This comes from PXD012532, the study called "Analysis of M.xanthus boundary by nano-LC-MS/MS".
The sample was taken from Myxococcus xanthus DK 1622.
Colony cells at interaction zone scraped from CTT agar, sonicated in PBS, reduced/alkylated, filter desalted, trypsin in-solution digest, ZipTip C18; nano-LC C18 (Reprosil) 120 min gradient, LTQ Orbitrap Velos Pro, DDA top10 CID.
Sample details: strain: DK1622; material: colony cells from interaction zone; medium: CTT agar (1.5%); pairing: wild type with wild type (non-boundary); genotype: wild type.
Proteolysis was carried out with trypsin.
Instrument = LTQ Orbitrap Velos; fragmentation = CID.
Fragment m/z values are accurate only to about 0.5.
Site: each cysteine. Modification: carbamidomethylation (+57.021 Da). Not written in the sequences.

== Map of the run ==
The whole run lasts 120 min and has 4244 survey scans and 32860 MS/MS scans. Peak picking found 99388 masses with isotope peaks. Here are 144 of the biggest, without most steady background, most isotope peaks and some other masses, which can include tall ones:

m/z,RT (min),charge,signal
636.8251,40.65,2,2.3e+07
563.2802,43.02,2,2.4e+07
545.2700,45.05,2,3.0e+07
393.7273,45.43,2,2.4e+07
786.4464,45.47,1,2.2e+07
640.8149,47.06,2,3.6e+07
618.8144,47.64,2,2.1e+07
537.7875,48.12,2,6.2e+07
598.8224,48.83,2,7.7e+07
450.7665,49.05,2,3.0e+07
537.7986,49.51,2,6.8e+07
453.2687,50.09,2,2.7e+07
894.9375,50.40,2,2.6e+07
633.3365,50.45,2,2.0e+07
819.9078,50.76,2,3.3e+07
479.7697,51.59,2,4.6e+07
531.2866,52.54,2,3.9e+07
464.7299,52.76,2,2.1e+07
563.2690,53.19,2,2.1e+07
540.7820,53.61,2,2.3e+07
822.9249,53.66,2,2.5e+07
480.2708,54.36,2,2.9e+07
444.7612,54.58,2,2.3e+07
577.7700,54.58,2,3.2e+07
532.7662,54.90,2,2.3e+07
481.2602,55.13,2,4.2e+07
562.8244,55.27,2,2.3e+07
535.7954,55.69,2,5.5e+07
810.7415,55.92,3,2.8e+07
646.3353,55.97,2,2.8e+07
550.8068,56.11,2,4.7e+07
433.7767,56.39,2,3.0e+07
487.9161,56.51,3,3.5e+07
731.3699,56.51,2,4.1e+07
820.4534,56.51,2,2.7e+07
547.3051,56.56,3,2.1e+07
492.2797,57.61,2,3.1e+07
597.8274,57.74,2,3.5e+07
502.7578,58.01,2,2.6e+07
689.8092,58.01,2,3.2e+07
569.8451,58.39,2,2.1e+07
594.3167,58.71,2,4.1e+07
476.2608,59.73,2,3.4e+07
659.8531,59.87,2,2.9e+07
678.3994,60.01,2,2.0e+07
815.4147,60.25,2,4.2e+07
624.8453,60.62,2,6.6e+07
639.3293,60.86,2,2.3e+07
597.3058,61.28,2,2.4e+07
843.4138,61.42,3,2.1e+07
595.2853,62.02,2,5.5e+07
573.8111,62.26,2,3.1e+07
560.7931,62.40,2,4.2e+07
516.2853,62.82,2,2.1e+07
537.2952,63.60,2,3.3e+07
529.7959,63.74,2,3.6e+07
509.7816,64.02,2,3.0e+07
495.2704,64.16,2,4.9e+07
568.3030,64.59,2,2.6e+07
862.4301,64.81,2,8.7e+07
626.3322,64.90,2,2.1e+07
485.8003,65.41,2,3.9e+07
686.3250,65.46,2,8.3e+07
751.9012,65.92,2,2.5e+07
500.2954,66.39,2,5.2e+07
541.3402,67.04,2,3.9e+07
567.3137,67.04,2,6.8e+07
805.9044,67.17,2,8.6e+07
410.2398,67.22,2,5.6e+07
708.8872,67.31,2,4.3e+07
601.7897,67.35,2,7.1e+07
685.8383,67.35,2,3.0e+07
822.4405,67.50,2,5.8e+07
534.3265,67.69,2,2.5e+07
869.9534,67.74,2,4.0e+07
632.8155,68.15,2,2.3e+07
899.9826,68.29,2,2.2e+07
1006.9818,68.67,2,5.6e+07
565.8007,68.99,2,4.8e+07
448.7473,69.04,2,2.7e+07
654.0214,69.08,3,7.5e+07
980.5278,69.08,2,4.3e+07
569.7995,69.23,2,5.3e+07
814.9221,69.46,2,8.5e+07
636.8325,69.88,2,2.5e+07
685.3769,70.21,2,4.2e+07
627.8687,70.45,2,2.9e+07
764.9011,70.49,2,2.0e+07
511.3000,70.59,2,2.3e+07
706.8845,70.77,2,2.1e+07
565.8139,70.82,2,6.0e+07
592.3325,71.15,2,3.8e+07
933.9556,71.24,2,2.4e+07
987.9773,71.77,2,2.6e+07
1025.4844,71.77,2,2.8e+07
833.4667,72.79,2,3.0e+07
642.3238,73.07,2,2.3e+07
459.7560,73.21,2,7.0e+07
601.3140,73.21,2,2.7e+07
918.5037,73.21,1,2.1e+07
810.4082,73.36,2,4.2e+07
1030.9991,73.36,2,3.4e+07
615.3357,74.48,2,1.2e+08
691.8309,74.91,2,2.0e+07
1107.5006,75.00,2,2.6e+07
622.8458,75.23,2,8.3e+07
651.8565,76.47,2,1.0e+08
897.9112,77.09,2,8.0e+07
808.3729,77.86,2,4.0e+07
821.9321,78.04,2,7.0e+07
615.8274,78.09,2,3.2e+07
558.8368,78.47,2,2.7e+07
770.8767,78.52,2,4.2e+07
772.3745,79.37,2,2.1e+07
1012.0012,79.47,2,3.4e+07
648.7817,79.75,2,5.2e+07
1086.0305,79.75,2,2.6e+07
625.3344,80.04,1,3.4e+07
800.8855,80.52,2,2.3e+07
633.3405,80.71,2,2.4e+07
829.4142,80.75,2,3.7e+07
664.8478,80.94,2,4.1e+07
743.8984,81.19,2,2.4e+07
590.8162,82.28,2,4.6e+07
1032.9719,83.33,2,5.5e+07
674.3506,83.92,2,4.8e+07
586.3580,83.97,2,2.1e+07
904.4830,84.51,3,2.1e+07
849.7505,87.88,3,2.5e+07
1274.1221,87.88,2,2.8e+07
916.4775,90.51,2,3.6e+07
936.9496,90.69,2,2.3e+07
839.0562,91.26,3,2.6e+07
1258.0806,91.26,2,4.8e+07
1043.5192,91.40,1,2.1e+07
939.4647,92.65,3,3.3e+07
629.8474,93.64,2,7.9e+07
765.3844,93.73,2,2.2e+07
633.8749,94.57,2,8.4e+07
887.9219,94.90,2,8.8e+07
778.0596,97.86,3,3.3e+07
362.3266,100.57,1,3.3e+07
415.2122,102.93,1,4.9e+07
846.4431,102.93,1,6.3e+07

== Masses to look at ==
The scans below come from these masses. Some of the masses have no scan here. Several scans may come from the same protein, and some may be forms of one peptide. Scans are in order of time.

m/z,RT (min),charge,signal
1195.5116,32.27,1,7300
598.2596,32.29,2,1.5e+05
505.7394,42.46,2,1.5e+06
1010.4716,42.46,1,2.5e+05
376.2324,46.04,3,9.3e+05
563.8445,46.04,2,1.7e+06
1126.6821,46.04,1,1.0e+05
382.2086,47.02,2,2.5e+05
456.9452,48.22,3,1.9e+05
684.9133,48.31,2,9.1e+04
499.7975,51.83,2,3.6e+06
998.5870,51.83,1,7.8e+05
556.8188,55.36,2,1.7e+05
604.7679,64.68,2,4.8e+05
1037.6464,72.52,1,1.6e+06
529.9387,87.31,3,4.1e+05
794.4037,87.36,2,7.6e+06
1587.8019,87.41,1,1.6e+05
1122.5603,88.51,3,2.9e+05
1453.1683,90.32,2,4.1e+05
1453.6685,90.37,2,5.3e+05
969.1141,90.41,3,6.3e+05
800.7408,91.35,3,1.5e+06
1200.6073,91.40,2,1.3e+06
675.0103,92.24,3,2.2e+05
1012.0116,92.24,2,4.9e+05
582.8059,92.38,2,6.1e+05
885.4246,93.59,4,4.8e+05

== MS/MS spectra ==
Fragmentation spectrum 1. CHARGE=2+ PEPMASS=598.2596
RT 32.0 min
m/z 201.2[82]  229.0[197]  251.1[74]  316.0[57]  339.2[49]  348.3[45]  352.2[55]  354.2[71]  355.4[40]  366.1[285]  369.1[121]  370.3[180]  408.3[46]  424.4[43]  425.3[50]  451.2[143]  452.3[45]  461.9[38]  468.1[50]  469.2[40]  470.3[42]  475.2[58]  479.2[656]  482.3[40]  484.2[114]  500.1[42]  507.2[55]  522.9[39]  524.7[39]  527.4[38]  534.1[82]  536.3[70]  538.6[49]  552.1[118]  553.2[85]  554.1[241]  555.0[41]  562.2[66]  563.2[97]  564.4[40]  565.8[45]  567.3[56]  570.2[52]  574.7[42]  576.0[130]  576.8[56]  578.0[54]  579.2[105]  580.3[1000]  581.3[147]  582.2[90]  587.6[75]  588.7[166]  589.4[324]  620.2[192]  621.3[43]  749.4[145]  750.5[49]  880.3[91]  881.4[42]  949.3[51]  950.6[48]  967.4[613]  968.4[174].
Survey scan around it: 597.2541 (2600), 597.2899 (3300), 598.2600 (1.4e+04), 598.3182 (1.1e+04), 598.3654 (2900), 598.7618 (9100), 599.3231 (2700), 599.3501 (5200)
Proposed peptide: VESMESEQEK [very likely]
Annotation: 967.4 y8, 589.4 p-H2O^2, 229.0 b2, 620.2 y5, 968.4 y8 M+1, 749.4 y6, 576.0 b5, 484.2 y8^2, 880.3 y7, 201.2 a2, 316.0 b3, 949.3 y8-H2O, 750.5 y6 M+1, 621.3 y5 M+1, 881.4 y7 M+1

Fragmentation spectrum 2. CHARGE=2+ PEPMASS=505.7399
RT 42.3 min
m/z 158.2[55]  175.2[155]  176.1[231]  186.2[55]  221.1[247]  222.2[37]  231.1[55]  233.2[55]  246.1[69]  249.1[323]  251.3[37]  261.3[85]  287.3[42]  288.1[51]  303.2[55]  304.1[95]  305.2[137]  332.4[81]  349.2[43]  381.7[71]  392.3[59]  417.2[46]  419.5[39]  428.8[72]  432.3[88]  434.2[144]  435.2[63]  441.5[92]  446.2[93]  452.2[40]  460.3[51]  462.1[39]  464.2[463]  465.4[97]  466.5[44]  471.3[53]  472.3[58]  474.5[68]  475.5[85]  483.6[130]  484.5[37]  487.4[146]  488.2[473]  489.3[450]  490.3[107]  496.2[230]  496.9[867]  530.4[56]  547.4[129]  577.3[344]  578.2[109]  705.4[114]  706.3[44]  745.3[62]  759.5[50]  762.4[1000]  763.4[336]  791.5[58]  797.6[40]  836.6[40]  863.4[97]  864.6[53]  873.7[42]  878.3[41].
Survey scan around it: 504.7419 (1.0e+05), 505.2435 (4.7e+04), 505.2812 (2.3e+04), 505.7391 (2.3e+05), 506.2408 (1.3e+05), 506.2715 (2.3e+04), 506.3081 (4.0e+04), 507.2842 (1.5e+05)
Proposed peptide: FTGQICER [near certain]
Annotation: 762.4 y6, 496.9 p-H2O^2, 464.2 y3, 577.3 y4, 763.4 y6 M+1, 249.1 b2, 221.1 a2, 175.2 y1, 434.2 b4, 547.4 b5, 705.4 y5, 578.2 y4 M+1, 863.4 y7, 465.4 y3 M+1, 304.1 y2, 446.2 y3-H2O, 432.3 y7^2, 745.3 y6-NH3, 530.4 b5-NH3, 231.1 b2-H2O, 864.6 y7 M+1, 288.1 b3-H2O, 417.2 b4-NH3, 706.3 y5 M+1

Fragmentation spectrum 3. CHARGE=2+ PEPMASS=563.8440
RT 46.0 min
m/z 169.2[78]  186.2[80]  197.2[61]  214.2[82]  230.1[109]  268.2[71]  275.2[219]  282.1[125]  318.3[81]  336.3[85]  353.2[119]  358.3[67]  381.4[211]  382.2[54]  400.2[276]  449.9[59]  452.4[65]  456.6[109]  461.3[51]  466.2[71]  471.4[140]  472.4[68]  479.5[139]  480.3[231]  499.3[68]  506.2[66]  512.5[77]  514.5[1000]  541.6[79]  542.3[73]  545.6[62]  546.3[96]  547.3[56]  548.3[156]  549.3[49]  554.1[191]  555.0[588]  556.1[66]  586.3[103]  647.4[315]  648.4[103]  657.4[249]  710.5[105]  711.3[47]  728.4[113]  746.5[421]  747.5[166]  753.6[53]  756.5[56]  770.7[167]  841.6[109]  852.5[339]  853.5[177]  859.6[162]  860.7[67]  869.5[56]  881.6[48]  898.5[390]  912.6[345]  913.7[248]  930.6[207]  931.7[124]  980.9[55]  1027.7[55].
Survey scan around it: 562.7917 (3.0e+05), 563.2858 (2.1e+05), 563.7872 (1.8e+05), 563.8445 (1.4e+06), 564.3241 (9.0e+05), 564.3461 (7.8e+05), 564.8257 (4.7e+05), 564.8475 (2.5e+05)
Proposed peptide: VPAIVVSADKK [near certain]
Annotation: 514.5 y10^2, 555.0 p-H2O^2, 746.5 y7, 852.5 b9, 647.4 y6, 480.3 b5, 275.2 y2, 381.4 b4, 930.6 y9, 853.5 b9 M+1, 747.5 y7 M+1, 859.6 y8, 548.3 y5, 931.7 y9 M+1, 353.2 a4, 841.6 y8-H2O, 169.2 a2, 268.2 b3, 860.7 y8 M+1, 452.4 a5, 197.2 b2, 1027.7 y10, 382.2 b4 M+1, 461.3 y4, 549.3 y5 M+1

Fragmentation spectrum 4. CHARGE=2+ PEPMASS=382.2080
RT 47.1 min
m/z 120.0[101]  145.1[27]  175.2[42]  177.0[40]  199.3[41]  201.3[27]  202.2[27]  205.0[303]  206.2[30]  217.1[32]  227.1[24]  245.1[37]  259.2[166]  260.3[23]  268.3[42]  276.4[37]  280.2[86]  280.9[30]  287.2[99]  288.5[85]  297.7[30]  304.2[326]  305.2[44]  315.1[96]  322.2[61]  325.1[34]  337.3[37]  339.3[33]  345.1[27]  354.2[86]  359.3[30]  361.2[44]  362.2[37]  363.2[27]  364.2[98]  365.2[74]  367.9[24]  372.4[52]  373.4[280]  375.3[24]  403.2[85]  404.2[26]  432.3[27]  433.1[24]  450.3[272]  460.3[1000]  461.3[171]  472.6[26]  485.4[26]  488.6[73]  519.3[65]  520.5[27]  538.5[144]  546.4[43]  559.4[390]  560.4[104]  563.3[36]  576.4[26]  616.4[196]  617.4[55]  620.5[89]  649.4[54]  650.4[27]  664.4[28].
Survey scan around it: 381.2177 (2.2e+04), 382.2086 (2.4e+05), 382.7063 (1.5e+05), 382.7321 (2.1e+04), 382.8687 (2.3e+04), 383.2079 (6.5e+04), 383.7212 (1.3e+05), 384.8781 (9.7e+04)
Proposed peptide: FGVGVER [near certain]
Annotation: 460.3 y4, 559.4 y5, 304.2 y2 or b3, 205.0 b2, 373.4 p-H2O^2, 616.4 y6, 461.3 y4 M+1, 560.4 y5 M+1, 287.2 y2-NH3 or b3-NH3, 280.2 y5^2, 403.2 y3, 617.4 y6 M+1, 361.2 b4, 175.2 y1, 177.0 a2, 404.2 y3 M+1

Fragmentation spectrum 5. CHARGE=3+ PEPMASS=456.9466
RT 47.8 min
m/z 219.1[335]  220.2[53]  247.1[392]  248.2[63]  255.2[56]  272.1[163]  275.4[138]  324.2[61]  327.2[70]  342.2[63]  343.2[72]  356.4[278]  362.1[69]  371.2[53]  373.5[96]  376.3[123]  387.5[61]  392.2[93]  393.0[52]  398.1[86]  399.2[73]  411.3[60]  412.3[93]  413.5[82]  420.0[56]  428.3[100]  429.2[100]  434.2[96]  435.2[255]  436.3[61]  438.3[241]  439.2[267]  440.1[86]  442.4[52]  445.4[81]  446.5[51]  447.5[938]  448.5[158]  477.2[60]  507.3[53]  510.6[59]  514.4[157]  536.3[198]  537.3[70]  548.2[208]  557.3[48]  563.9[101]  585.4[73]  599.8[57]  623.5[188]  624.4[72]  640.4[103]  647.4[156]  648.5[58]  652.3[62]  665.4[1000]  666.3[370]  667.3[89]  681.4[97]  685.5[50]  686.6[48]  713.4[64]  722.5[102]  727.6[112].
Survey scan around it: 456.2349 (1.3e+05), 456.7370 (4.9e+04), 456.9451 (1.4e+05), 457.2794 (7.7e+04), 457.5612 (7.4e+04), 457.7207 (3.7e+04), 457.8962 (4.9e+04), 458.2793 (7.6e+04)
Relative to scan 3, the neutral mass is about 242.14 Da heavier. Recurring here: that scan's y2, y5, y6 and y10^2. Shifted by that mass: scan 3's b2 to 439.2 (b4 here), b4 to 623.5 (b6 here), b5 to 722.5 (b7 here).
Proposed peptide: NKVPAIVVSADKK [near certain]
Annotation: 439.2 b4, 548.2 y5, 623.5 b6, 514.4 y10^2, 647.4 y6, 275.4 y2, 722.5 b7, 563.9 y11^2, 440.1 b4 M+1, 624.4 b6 M+1, 342.2 b3, 648.5 y6 M+1

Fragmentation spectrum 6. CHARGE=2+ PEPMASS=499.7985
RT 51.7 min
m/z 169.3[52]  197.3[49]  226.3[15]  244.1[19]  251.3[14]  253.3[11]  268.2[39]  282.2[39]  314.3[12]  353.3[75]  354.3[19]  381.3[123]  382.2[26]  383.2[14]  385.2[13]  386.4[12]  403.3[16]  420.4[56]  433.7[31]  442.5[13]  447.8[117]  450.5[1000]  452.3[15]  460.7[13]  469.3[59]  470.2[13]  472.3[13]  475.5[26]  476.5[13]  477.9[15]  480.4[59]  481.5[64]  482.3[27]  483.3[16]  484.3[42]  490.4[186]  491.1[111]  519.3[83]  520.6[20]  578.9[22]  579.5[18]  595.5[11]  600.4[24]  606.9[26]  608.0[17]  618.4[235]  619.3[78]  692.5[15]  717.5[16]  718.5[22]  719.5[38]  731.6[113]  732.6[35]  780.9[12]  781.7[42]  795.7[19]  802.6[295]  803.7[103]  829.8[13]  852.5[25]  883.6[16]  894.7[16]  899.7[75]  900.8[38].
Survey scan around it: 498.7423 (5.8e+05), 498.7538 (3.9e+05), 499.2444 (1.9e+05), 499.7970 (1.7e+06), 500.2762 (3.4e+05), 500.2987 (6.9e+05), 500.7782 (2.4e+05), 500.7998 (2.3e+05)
Compared with scan 3, this peptide measures about 128.09 Da lighter. Shared peaks include scan 3's b2, b3, b4, b5 and b9. Moved by the same mass: scan 3's y5 to 420.4 (y4 here), y6 to 519.3 (y5 here), y7 to 618.4 (y6 here), y8 to 731.6 (y7 here), y9 to 802.6 (y8 here).
Proposed peptide: VPAIVVSADK [near certain]
Annotation: 450.5 y9^2, 802.6 y8, 618.4 y6, 381.3 b4, 731.6 y7, 803.7 y8 M+1, 519.3 y5, 619.3 y6 M+1, 353.3 a4, 899.7 y9, 480.4 b5, 420.4 y4, 169.3 a2, 197.3 b2, 268.2 b3, 719.5 b8-H2O, 900.8 y9 M+1, 732.6 y7 M+1, 382.2 b4 M+1, 852.5 b9, 600.4 y6-H2O

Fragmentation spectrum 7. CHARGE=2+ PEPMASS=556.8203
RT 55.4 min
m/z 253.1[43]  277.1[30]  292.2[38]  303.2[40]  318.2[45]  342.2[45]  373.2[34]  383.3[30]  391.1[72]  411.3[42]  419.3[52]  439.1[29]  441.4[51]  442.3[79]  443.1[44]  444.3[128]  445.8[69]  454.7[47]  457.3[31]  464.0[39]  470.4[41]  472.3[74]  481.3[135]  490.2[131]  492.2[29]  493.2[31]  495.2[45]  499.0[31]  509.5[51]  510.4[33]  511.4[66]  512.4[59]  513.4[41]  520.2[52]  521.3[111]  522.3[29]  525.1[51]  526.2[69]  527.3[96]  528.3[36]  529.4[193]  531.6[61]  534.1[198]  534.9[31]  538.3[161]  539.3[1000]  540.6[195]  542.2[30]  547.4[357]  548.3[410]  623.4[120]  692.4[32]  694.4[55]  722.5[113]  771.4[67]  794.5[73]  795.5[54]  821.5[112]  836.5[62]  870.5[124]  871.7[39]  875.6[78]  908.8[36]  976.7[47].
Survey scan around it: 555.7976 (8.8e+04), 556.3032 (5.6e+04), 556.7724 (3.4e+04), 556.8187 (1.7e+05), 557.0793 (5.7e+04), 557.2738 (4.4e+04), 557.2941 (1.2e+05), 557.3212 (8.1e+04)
Relative to scan 5, the neutral mass is about 256.19 Da lighter. The peaks in common include scan 5's b3, b6 and b7. Shifted by that mass: scan 5's y5 to 292.2 (y3 here), y6 to 391.1 (y4 here).
Proposed peptide: NKVPAIVVSAD [near certain]
Annotation: 548.3 p-H2O^2, 490.2 y5, 870.5 y9, 623.4 b6, 722.5 b7, 821.5 b8, 472.3 y5-H2O, 391.1 y4, 771.4 y8, 342.2 b3, 871.7 y9 M+1, 292.2 y3, 373.2 y4-H2O, 493.2 b5-NH3, 492.2 b5-H2O

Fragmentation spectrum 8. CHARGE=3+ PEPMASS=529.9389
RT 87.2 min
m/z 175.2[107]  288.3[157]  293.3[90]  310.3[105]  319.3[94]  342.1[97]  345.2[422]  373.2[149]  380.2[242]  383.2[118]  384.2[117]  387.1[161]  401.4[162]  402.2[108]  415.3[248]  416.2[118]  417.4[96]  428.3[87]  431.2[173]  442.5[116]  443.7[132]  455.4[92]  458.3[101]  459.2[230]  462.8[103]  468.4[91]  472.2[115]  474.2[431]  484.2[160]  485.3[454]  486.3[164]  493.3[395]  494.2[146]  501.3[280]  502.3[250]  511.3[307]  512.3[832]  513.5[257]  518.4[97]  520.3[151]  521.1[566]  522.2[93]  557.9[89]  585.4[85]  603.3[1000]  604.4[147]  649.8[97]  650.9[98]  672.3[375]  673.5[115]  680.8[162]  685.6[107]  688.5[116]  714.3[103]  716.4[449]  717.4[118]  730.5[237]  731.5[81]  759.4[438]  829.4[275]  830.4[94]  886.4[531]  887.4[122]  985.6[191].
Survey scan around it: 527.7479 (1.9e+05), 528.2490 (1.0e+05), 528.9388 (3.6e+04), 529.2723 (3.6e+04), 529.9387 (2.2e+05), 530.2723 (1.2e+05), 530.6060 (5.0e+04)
Proposed peptide: INPFDEIGVEEGLR [near certain]
Annotation: 603.3 y5, 886.4 b8, 716.4 b6, 759.4 y7, 474.2 y4, 345.2 y3, 493.3 b9^2, 501.3 y9^2, 829.4 b7, 415.3 b7^2, 380.2 y7^2, 985.6 b9, 680.8 y12^2, 288.3 y2, 604.4 y5 M+1, 443.7 b8^2, 887.4 b8 M+1, 717.4 b6 M+1, 472.2 b4, 175.2 y1, 650.9 b12^2, 830.4 b7 M+1, 557.9 b10^2

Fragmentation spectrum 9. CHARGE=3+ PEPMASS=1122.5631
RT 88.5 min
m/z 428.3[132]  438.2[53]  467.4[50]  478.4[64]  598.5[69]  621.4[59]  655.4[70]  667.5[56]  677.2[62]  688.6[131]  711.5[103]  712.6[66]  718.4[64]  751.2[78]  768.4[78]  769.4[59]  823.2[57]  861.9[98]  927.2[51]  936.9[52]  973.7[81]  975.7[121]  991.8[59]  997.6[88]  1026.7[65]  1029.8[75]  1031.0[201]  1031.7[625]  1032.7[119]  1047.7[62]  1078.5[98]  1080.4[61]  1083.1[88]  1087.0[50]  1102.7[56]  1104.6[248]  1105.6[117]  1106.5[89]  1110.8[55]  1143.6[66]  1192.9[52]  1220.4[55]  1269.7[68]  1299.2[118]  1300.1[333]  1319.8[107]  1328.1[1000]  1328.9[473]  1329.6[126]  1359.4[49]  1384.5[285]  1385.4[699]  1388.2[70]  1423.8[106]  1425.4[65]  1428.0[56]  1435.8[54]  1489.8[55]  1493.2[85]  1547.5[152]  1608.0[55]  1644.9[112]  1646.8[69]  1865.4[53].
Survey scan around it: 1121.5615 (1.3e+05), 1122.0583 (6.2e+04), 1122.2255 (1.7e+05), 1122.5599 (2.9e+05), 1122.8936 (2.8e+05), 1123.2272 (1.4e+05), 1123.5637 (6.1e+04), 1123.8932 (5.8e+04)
Proposed peptide: WSPNIIGPQSGGAVENLPLHQ[Deamidated]YEAMGEIQTK [long shot]; alternatively WSPNIIGPQSGGAVENLPLHQYEAMGEIQ[Deamidated]TK [long shot]; alternatively WSPNIIGPQSGGAVEN[Deamidated]LPLHQYEAMGEIQTK [long shot]; alternatively WSPNIIGPQSGGAVENLPLHQYEAMGEIQTK at M+1 [long shot]
Annotation for the first candidate: 1328.1 y25^2, 1031.7 y29^3, 1300.1 y24^2, 1384.5 y26^2, 975.7 b9-H2O, 711.5 b6, 768.4 b7, 1143.6 y21^2, 718.4 y12^2, 1080.4 b10, 1608.0 b16, 1435.8 y12, 936.9 y16^2

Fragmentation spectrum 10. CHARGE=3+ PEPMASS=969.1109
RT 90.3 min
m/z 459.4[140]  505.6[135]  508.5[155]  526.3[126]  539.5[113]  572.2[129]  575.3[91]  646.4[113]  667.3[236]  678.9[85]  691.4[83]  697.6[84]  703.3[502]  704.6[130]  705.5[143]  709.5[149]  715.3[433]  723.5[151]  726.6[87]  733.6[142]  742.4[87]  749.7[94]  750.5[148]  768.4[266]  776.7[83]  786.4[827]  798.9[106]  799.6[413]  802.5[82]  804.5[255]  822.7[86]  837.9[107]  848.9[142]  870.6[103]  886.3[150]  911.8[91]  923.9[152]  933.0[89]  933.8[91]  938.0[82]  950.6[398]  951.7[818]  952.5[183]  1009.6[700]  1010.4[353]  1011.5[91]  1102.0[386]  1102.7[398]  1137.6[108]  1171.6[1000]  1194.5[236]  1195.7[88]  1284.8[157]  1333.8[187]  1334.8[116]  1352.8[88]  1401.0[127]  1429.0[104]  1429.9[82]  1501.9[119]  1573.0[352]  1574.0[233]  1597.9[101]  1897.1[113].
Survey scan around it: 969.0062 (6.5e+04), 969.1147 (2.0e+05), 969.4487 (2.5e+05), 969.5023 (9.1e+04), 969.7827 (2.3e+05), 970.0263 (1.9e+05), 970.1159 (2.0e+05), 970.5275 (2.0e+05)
Proposed peptide: ELLSFLPSNNQEEAPVQPCEDDAFR [very likely]
Annotation: 1009.6 y8, 1102.0 y19^2, 1010.4 y17^2, 1573.0 b14, 1574.0 b14 M+1, 1333.8 y11, 508.5 y4, 505.6 y8^2, 1501.9 b13, 1334.8 y11 M+1, 1897.1 b17, 1137.6 y9

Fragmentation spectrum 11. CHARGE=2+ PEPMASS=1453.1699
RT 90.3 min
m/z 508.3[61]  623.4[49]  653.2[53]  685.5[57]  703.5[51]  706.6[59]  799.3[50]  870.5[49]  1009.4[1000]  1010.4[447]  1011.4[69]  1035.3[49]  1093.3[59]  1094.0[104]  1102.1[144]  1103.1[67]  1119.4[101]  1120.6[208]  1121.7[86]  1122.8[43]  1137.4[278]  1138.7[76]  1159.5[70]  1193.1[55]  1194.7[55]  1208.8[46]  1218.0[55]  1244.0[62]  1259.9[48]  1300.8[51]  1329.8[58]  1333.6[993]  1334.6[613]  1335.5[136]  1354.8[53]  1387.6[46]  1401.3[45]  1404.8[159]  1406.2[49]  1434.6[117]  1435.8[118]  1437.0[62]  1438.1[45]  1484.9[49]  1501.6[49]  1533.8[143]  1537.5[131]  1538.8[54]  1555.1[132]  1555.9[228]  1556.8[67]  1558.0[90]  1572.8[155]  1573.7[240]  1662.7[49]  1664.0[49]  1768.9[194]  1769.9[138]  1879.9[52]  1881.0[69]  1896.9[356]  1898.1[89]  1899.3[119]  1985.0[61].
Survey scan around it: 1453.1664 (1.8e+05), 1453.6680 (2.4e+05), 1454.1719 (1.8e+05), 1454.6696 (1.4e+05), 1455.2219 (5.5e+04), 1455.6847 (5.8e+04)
The same neutral mass as scan 10, at another charge and at about the same time. The peaks in common include scan 10's b13, b14, b17, y4, y8, y9, y11 and y19^2.
Proposed peptide: ELLSFLPSNNQEEAPVQPCEDDAFR [very likely]
Annotation: 1009.4 y8, 1333.6 y11, 1334.6 y11 M+1, 1010.4 y8 M+1, 1896.9 b17, 1137.4 y9, 1555.9 b14-NH3, 1768.9 b16, 1404.8 y12, 1572.8 b14, 1102.1 y19^2, 1533.8 y13, 1769.9 b16 M+1, 1898.1 b17 M+1, 1881.0 b17-NH3 M+1, 1556.8 b14-NH3 M+1, 508.3 y4, 685.5 b6-H2O, 1879.9 b17-NH3, 703.5 b6, 1501.6 b13, 623.4 y5, 1662.7 y14, 1387.6 y12-NH3

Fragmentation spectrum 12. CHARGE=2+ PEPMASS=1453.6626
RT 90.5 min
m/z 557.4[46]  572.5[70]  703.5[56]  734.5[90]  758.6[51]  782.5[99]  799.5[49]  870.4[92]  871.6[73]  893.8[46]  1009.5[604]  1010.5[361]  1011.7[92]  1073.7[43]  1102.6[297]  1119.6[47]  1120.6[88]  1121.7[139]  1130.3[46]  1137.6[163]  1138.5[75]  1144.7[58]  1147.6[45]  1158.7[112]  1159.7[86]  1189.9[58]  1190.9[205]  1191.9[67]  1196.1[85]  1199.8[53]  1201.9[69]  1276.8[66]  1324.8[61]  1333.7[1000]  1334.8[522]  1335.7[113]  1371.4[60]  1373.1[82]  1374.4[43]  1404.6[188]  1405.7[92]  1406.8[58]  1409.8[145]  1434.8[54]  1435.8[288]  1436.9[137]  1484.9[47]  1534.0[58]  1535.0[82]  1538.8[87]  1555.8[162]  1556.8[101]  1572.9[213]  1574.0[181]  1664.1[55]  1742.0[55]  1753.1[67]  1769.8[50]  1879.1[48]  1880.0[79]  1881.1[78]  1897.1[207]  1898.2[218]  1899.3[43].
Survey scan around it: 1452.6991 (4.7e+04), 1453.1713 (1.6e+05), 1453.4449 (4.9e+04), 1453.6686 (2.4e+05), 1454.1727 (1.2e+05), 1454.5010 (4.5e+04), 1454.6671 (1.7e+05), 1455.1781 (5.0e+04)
Proposed peptide: ELLSFLPSNN[Deamidated]QEEAPVQPCEDDAFR [long shot]; alternatively ELLSFLPSN[Deamidated]NQEEAPVQPCEDDAFR [long shot]; alternatively ELLSFLPSNNQ[Deamidated]EEAPVQPCEDDAFR [long shot]
These differ only in where the modification sits.
Annotation for the first candidate: 1333.7 y11, 1009.5 y8, 1334.8 y11 M+1, 1010.5 y8 M+1, 1102.6 y19^2, 1404.6 y12, 1137.6 y9, 1555.8 b14-H2O, 782.5 b7-H2O, 1405.7 y12 M+1, 734.5 y6-H2O, 1120.6 y9-NH3, 1880.0 b17-H2O, 1138.5 y9 M+1, 572.5 b5-H2O, 1753.1 b16-NH3, 1534.0 y13, 703.5 b6, 1742.0 a16, 758.6 y13-H2O^2, 1769.8 b16, 1119.6 y9-H2O, 1484.9 b13-H2O

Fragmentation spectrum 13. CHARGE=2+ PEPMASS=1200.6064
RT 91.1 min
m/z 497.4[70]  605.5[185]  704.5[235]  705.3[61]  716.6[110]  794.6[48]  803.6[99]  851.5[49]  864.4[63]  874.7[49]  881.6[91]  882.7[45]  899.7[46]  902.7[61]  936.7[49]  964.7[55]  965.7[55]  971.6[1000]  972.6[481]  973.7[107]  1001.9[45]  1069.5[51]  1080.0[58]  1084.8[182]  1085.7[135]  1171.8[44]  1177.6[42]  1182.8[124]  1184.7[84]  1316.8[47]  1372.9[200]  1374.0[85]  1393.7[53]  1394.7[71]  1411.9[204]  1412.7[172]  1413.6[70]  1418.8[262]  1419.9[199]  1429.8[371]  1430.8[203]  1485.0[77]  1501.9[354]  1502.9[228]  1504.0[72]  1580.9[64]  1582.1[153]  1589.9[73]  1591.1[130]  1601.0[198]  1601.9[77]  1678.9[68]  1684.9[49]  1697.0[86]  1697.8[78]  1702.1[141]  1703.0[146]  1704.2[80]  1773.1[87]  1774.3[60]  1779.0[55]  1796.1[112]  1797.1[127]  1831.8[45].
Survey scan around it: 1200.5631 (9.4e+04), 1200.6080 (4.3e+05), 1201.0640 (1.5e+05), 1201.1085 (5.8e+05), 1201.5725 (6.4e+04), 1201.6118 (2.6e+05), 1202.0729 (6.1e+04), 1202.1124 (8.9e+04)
Proposed peptide: EVDNGLATVECQLPAVVTTDLR [near certain]
Annotation: 971.6 y9, 972.6 y9 M+1, 1429.8 b13, 1501.9 y13, 704.5 y6, 1502.9 y13 M+1, 1411.9 b13-H2O, 1430.8 b13 M+1, 1372.9 y12, 1601.0 y14, 605.5 y5, 1084.8 y10, 1703.0 y15 M+1, 1702.1 y15, 1085.7 y10 M+1, 1797.1 b17 M+1, 1796.1 b17, 803.6 y7, 881.6 b9-H2O, 1773.1 y16, 1697.0 b16, 1374.0 y12 M+1, 1697.8 b16 M+1, 1601.9 y14 M+1, 497.4 b5-H2O, 1678.9 b16-H2O, 1580.9 b15-NH3, 1779.0 b17-NH3, 874.7 y8, 1684.9 y15-NH3, 851.5 y15^2, 1316.8 b12, 899.7 b9, 882.7 b9-H2O M+1

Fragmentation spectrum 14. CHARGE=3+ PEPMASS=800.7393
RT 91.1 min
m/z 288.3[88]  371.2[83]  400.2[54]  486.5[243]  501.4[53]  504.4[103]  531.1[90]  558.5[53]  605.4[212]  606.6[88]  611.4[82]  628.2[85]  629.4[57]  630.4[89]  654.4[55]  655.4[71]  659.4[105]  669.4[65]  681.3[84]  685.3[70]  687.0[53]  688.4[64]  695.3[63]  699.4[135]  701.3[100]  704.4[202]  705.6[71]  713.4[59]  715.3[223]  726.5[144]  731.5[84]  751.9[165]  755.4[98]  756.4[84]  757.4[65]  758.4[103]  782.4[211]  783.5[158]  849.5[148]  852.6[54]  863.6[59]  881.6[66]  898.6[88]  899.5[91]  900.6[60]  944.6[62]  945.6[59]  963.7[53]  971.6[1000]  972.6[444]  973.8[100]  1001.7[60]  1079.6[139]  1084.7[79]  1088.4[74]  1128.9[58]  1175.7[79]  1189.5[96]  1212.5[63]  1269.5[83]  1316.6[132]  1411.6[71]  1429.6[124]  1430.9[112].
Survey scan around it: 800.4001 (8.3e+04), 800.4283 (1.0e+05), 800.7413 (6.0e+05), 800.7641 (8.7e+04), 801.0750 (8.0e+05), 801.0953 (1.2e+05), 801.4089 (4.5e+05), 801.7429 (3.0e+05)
The same neutral mass as scan 13, at another charge and at about the same time. Recurring here: that scan's b9, b12, b13, y5, y6, y9 and y10.
Proposed peptide: EVDNGLATVECQLPAVVTTDLR [near certain]
Annotation: 971.6 y9, 972.6 y9 M+1, 486.5 y9^2, 715.3 b13^2, 605.4 y5, 782.4 b8-H2O, 704.4 y6, 699.4 b7, 1316.6 b12, 1429.6 b13, 504.4 y4, 899.5 b9, 606.6 y5 M+1, 898.6 b17^2, 288.3 y2, 628.2 b6, 681.3 b7-H2O, 611.4 b6-NH3, 1084.7 y10, 705.6 y6 M+1, 900.6 b9 M+1, 687.0 y12^2

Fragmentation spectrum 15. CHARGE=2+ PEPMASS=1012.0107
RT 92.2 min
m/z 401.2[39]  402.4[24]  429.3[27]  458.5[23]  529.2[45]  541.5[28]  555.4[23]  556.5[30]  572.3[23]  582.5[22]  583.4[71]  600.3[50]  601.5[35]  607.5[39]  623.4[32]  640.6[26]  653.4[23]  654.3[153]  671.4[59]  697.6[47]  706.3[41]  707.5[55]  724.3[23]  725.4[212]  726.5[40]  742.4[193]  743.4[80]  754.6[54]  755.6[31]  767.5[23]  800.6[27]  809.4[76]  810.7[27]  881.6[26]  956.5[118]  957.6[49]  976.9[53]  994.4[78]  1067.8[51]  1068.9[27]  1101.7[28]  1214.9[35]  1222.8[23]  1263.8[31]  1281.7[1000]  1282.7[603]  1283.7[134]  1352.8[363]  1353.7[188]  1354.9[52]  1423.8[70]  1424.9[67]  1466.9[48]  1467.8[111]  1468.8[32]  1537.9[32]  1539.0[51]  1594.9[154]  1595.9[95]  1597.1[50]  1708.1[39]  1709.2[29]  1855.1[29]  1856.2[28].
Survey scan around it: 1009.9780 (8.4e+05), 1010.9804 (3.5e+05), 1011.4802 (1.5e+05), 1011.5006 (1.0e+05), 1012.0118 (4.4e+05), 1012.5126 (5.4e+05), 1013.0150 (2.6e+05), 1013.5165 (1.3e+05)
Proposed peptide: APFIGNAAPEVFGEESFLK [near certain]
Annotation: 1281.7 y11, 1282.7 y11 M+1, 1352.8 y12, 725.4 b8-NH3, 742.4 b8, 1353.7 y12 M+1, 1594.9 y15, 654.3 b7-NH3, 956.5 y8, 1595.9 y15 M+1, 743.4 b8 M+1, 809.4 y7, 583.4 b6-NH3, 1423.8 y13, 1424.9 y13 M+1, 671.4 b7, 1067.8 b11, 600.3 b6, 957.6 y8 M+1, 726.5 b8-NH3 M+1, 1537.9 y14, 623.4 y5, 1263.8 y11-H2O, 1855.1 y17, 1856.2 y17 M+1, 1068.9 b11 M+1, 429.3 b4, 458.5 a5, 653.4 b7-H2O, 572.3 a6

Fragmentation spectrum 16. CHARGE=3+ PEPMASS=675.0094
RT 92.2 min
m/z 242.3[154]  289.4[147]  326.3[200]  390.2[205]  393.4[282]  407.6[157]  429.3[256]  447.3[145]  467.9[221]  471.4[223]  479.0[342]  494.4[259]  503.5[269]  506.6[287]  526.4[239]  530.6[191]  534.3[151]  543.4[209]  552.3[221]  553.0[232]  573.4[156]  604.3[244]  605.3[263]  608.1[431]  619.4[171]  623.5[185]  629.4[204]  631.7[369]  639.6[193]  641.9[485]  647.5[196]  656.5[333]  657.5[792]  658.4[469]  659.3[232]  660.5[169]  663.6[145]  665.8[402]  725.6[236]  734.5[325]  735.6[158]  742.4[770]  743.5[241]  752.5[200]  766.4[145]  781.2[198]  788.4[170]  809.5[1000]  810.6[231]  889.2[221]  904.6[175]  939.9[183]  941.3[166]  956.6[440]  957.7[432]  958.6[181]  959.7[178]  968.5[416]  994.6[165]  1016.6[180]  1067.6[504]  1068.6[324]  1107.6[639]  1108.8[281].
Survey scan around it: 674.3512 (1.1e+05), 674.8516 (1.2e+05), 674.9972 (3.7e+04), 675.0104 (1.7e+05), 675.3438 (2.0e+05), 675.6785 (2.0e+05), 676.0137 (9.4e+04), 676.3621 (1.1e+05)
The same neutral mass as scan 15, in a different charge state and at about the same time. Shared peaks include scan 15's b4, b8, b11, y5, y7 and y8.
Proposed peptide: APFIGNAAPEVFGEESFLK [near certain]
Annotation: 809.5 y7, 742.4 b8, 1067.6 b11, 956.6 y8, 608.1 b12^2, 968.5 b10, 479.0 y8^2, 1068.6 b11 M+1, 494.4 y4, 429.3 b4, 743.5 b8 M+1, 810.6 y7 M+1, 752.5 y6, 623.5 y5, 242.3 y2-H2O, 534.3 b11^2

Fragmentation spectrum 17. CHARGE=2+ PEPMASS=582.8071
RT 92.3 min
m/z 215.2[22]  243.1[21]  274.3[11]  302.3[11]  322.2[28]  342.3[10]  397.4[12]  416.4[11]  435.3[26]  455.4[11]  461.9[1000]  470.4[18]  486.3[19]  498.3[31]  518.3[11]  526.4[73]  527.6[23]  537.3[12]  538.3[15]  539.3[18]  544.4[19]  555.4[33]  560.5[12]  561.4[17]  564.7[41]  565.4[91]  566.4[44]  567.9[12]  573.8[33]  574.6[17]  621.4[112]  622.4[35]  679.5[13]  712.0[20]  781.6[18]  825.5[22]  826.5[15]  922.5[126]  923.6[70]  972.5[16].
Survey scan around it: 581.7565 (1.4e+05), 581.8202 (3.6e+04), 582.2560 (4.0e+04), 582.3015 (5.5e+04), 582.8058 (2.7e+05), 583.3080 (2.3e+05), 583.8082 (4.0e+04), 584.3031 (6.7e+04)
Proposed peptide: ELPGFGELFR [near certain]
Annotation: 461.9 y8^2, 922.5 y8, 621.4 y5, 526.4 b5-H2O, 923.6 y8 M+1, 622.4 y5 M+1, 573.8 p-H2O^2, 435.3 y3, 215.2 a2, 243.1 b2

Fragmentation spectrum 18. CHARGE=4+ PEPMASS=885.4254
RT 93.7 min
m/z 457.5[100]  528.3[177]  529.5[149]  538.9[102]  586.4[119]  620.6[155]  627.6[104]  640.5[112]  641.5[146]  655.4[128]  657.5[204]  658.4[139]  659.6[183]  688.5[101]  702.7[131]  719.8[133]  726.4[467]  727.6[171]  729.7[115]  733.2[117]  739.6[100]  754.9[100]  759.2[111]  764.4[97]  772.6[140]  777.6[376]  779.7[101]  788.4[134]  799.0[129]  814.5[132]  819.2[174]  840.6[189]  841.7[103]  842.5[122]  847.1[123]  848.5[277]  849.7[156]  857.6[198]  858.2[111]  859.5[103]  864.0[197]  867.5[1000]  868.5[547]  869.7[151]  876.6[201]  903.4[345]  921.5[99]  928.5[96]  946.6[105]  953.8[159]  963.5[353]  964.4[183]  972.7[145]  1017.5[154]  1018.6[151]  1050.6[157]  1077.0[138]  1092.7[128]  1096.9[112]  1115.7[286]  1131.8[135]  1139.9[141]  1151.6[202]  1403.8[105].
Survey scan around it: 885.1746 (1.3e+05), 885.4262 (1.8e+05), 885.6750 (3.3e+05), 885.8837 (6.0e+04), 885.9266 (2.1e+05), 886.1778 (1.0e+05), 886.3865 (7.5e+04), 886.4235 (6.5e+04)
Proposed peptide: no confident match

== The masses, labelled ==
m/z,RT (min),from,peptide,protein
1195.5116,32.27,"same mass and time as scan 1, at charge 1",VESMESEQEK,etfB
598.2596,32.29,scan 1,VESMESEQEK,etfB
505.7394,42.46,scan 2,FTGQICER,cglB
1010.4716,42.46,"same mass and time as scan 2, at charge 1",FTGQICER,cglB
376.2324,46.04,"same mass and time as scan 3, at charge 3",VPAIVVSADKK,etfB
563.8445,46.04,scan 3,VPAIVVSADKK,etfB
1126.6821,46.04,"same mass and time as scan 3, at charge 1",VPAIVVSADKK,etfB
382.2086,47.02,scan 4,FGVGVER,rplS
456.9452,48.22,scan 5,NKVPAIVVSADKK,etfB
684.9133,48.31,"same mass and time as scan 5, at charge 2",NKVPAIVVSADKK,etfB
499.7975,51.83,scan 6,VPAIVVSADK,etfB
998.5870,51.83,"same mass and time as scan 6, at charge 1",VPAIVVSADK,etfB
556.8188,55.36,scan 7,NKVPAIVVSAD,etfB
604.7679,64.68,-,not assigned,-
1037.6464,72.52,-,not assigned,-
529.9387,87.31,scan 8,INPFDEIGVEEGLR,etfB
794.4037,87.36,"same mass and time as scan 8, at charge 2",INPFDEIGVEEGLR,etfB
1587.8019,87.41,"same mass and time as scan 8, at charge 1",INPFDEIGVEEGLR,etfB
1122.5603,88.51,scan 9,WSPNIIGPQSGGAVENLPLHQ[Deamidated]YEAMGEIQTK (only a guess),"Type VI secretion protein (Q1D304), if the peptide is right"
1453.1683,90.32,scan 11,ELLSFLPSNNQEEAPVQPCEDDAFR,pccB
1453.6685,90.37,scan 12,ELLSFLPSNN[Deamidated]QEEAPVQPCEDDAFR (site uncertain),pccB
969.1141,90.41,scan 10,ELLSFLPSNNQEEAPVQPCEDDAFR,pccB
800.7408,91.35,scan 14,EVDNGLATVECQLPAVVTTDLR,etfB
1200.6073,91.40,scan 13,EVDNGLATVECQLPAVVTTDLR,etfB
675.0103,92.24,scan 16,APFIGNAAPEVFGEESFLK,Type VI secretion protein (Q1D304)
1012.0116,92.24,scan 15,APFIGNAAPEVFGEESFLK,Type VI secretion protein (Q1D304)
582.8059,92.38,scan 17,ELPGFGELFR,moaB
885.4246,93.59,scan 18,not assigned,-

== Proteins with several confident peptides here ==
- Scans 1, 3, 5, 6, 7, 8, 13 and 14: 7 peptides of Electron transfer flavoprotein subunit beta (etfB, Q1CZW6). These scans cover residues 35-48, 145-167 and 174-195 of its 265 residues.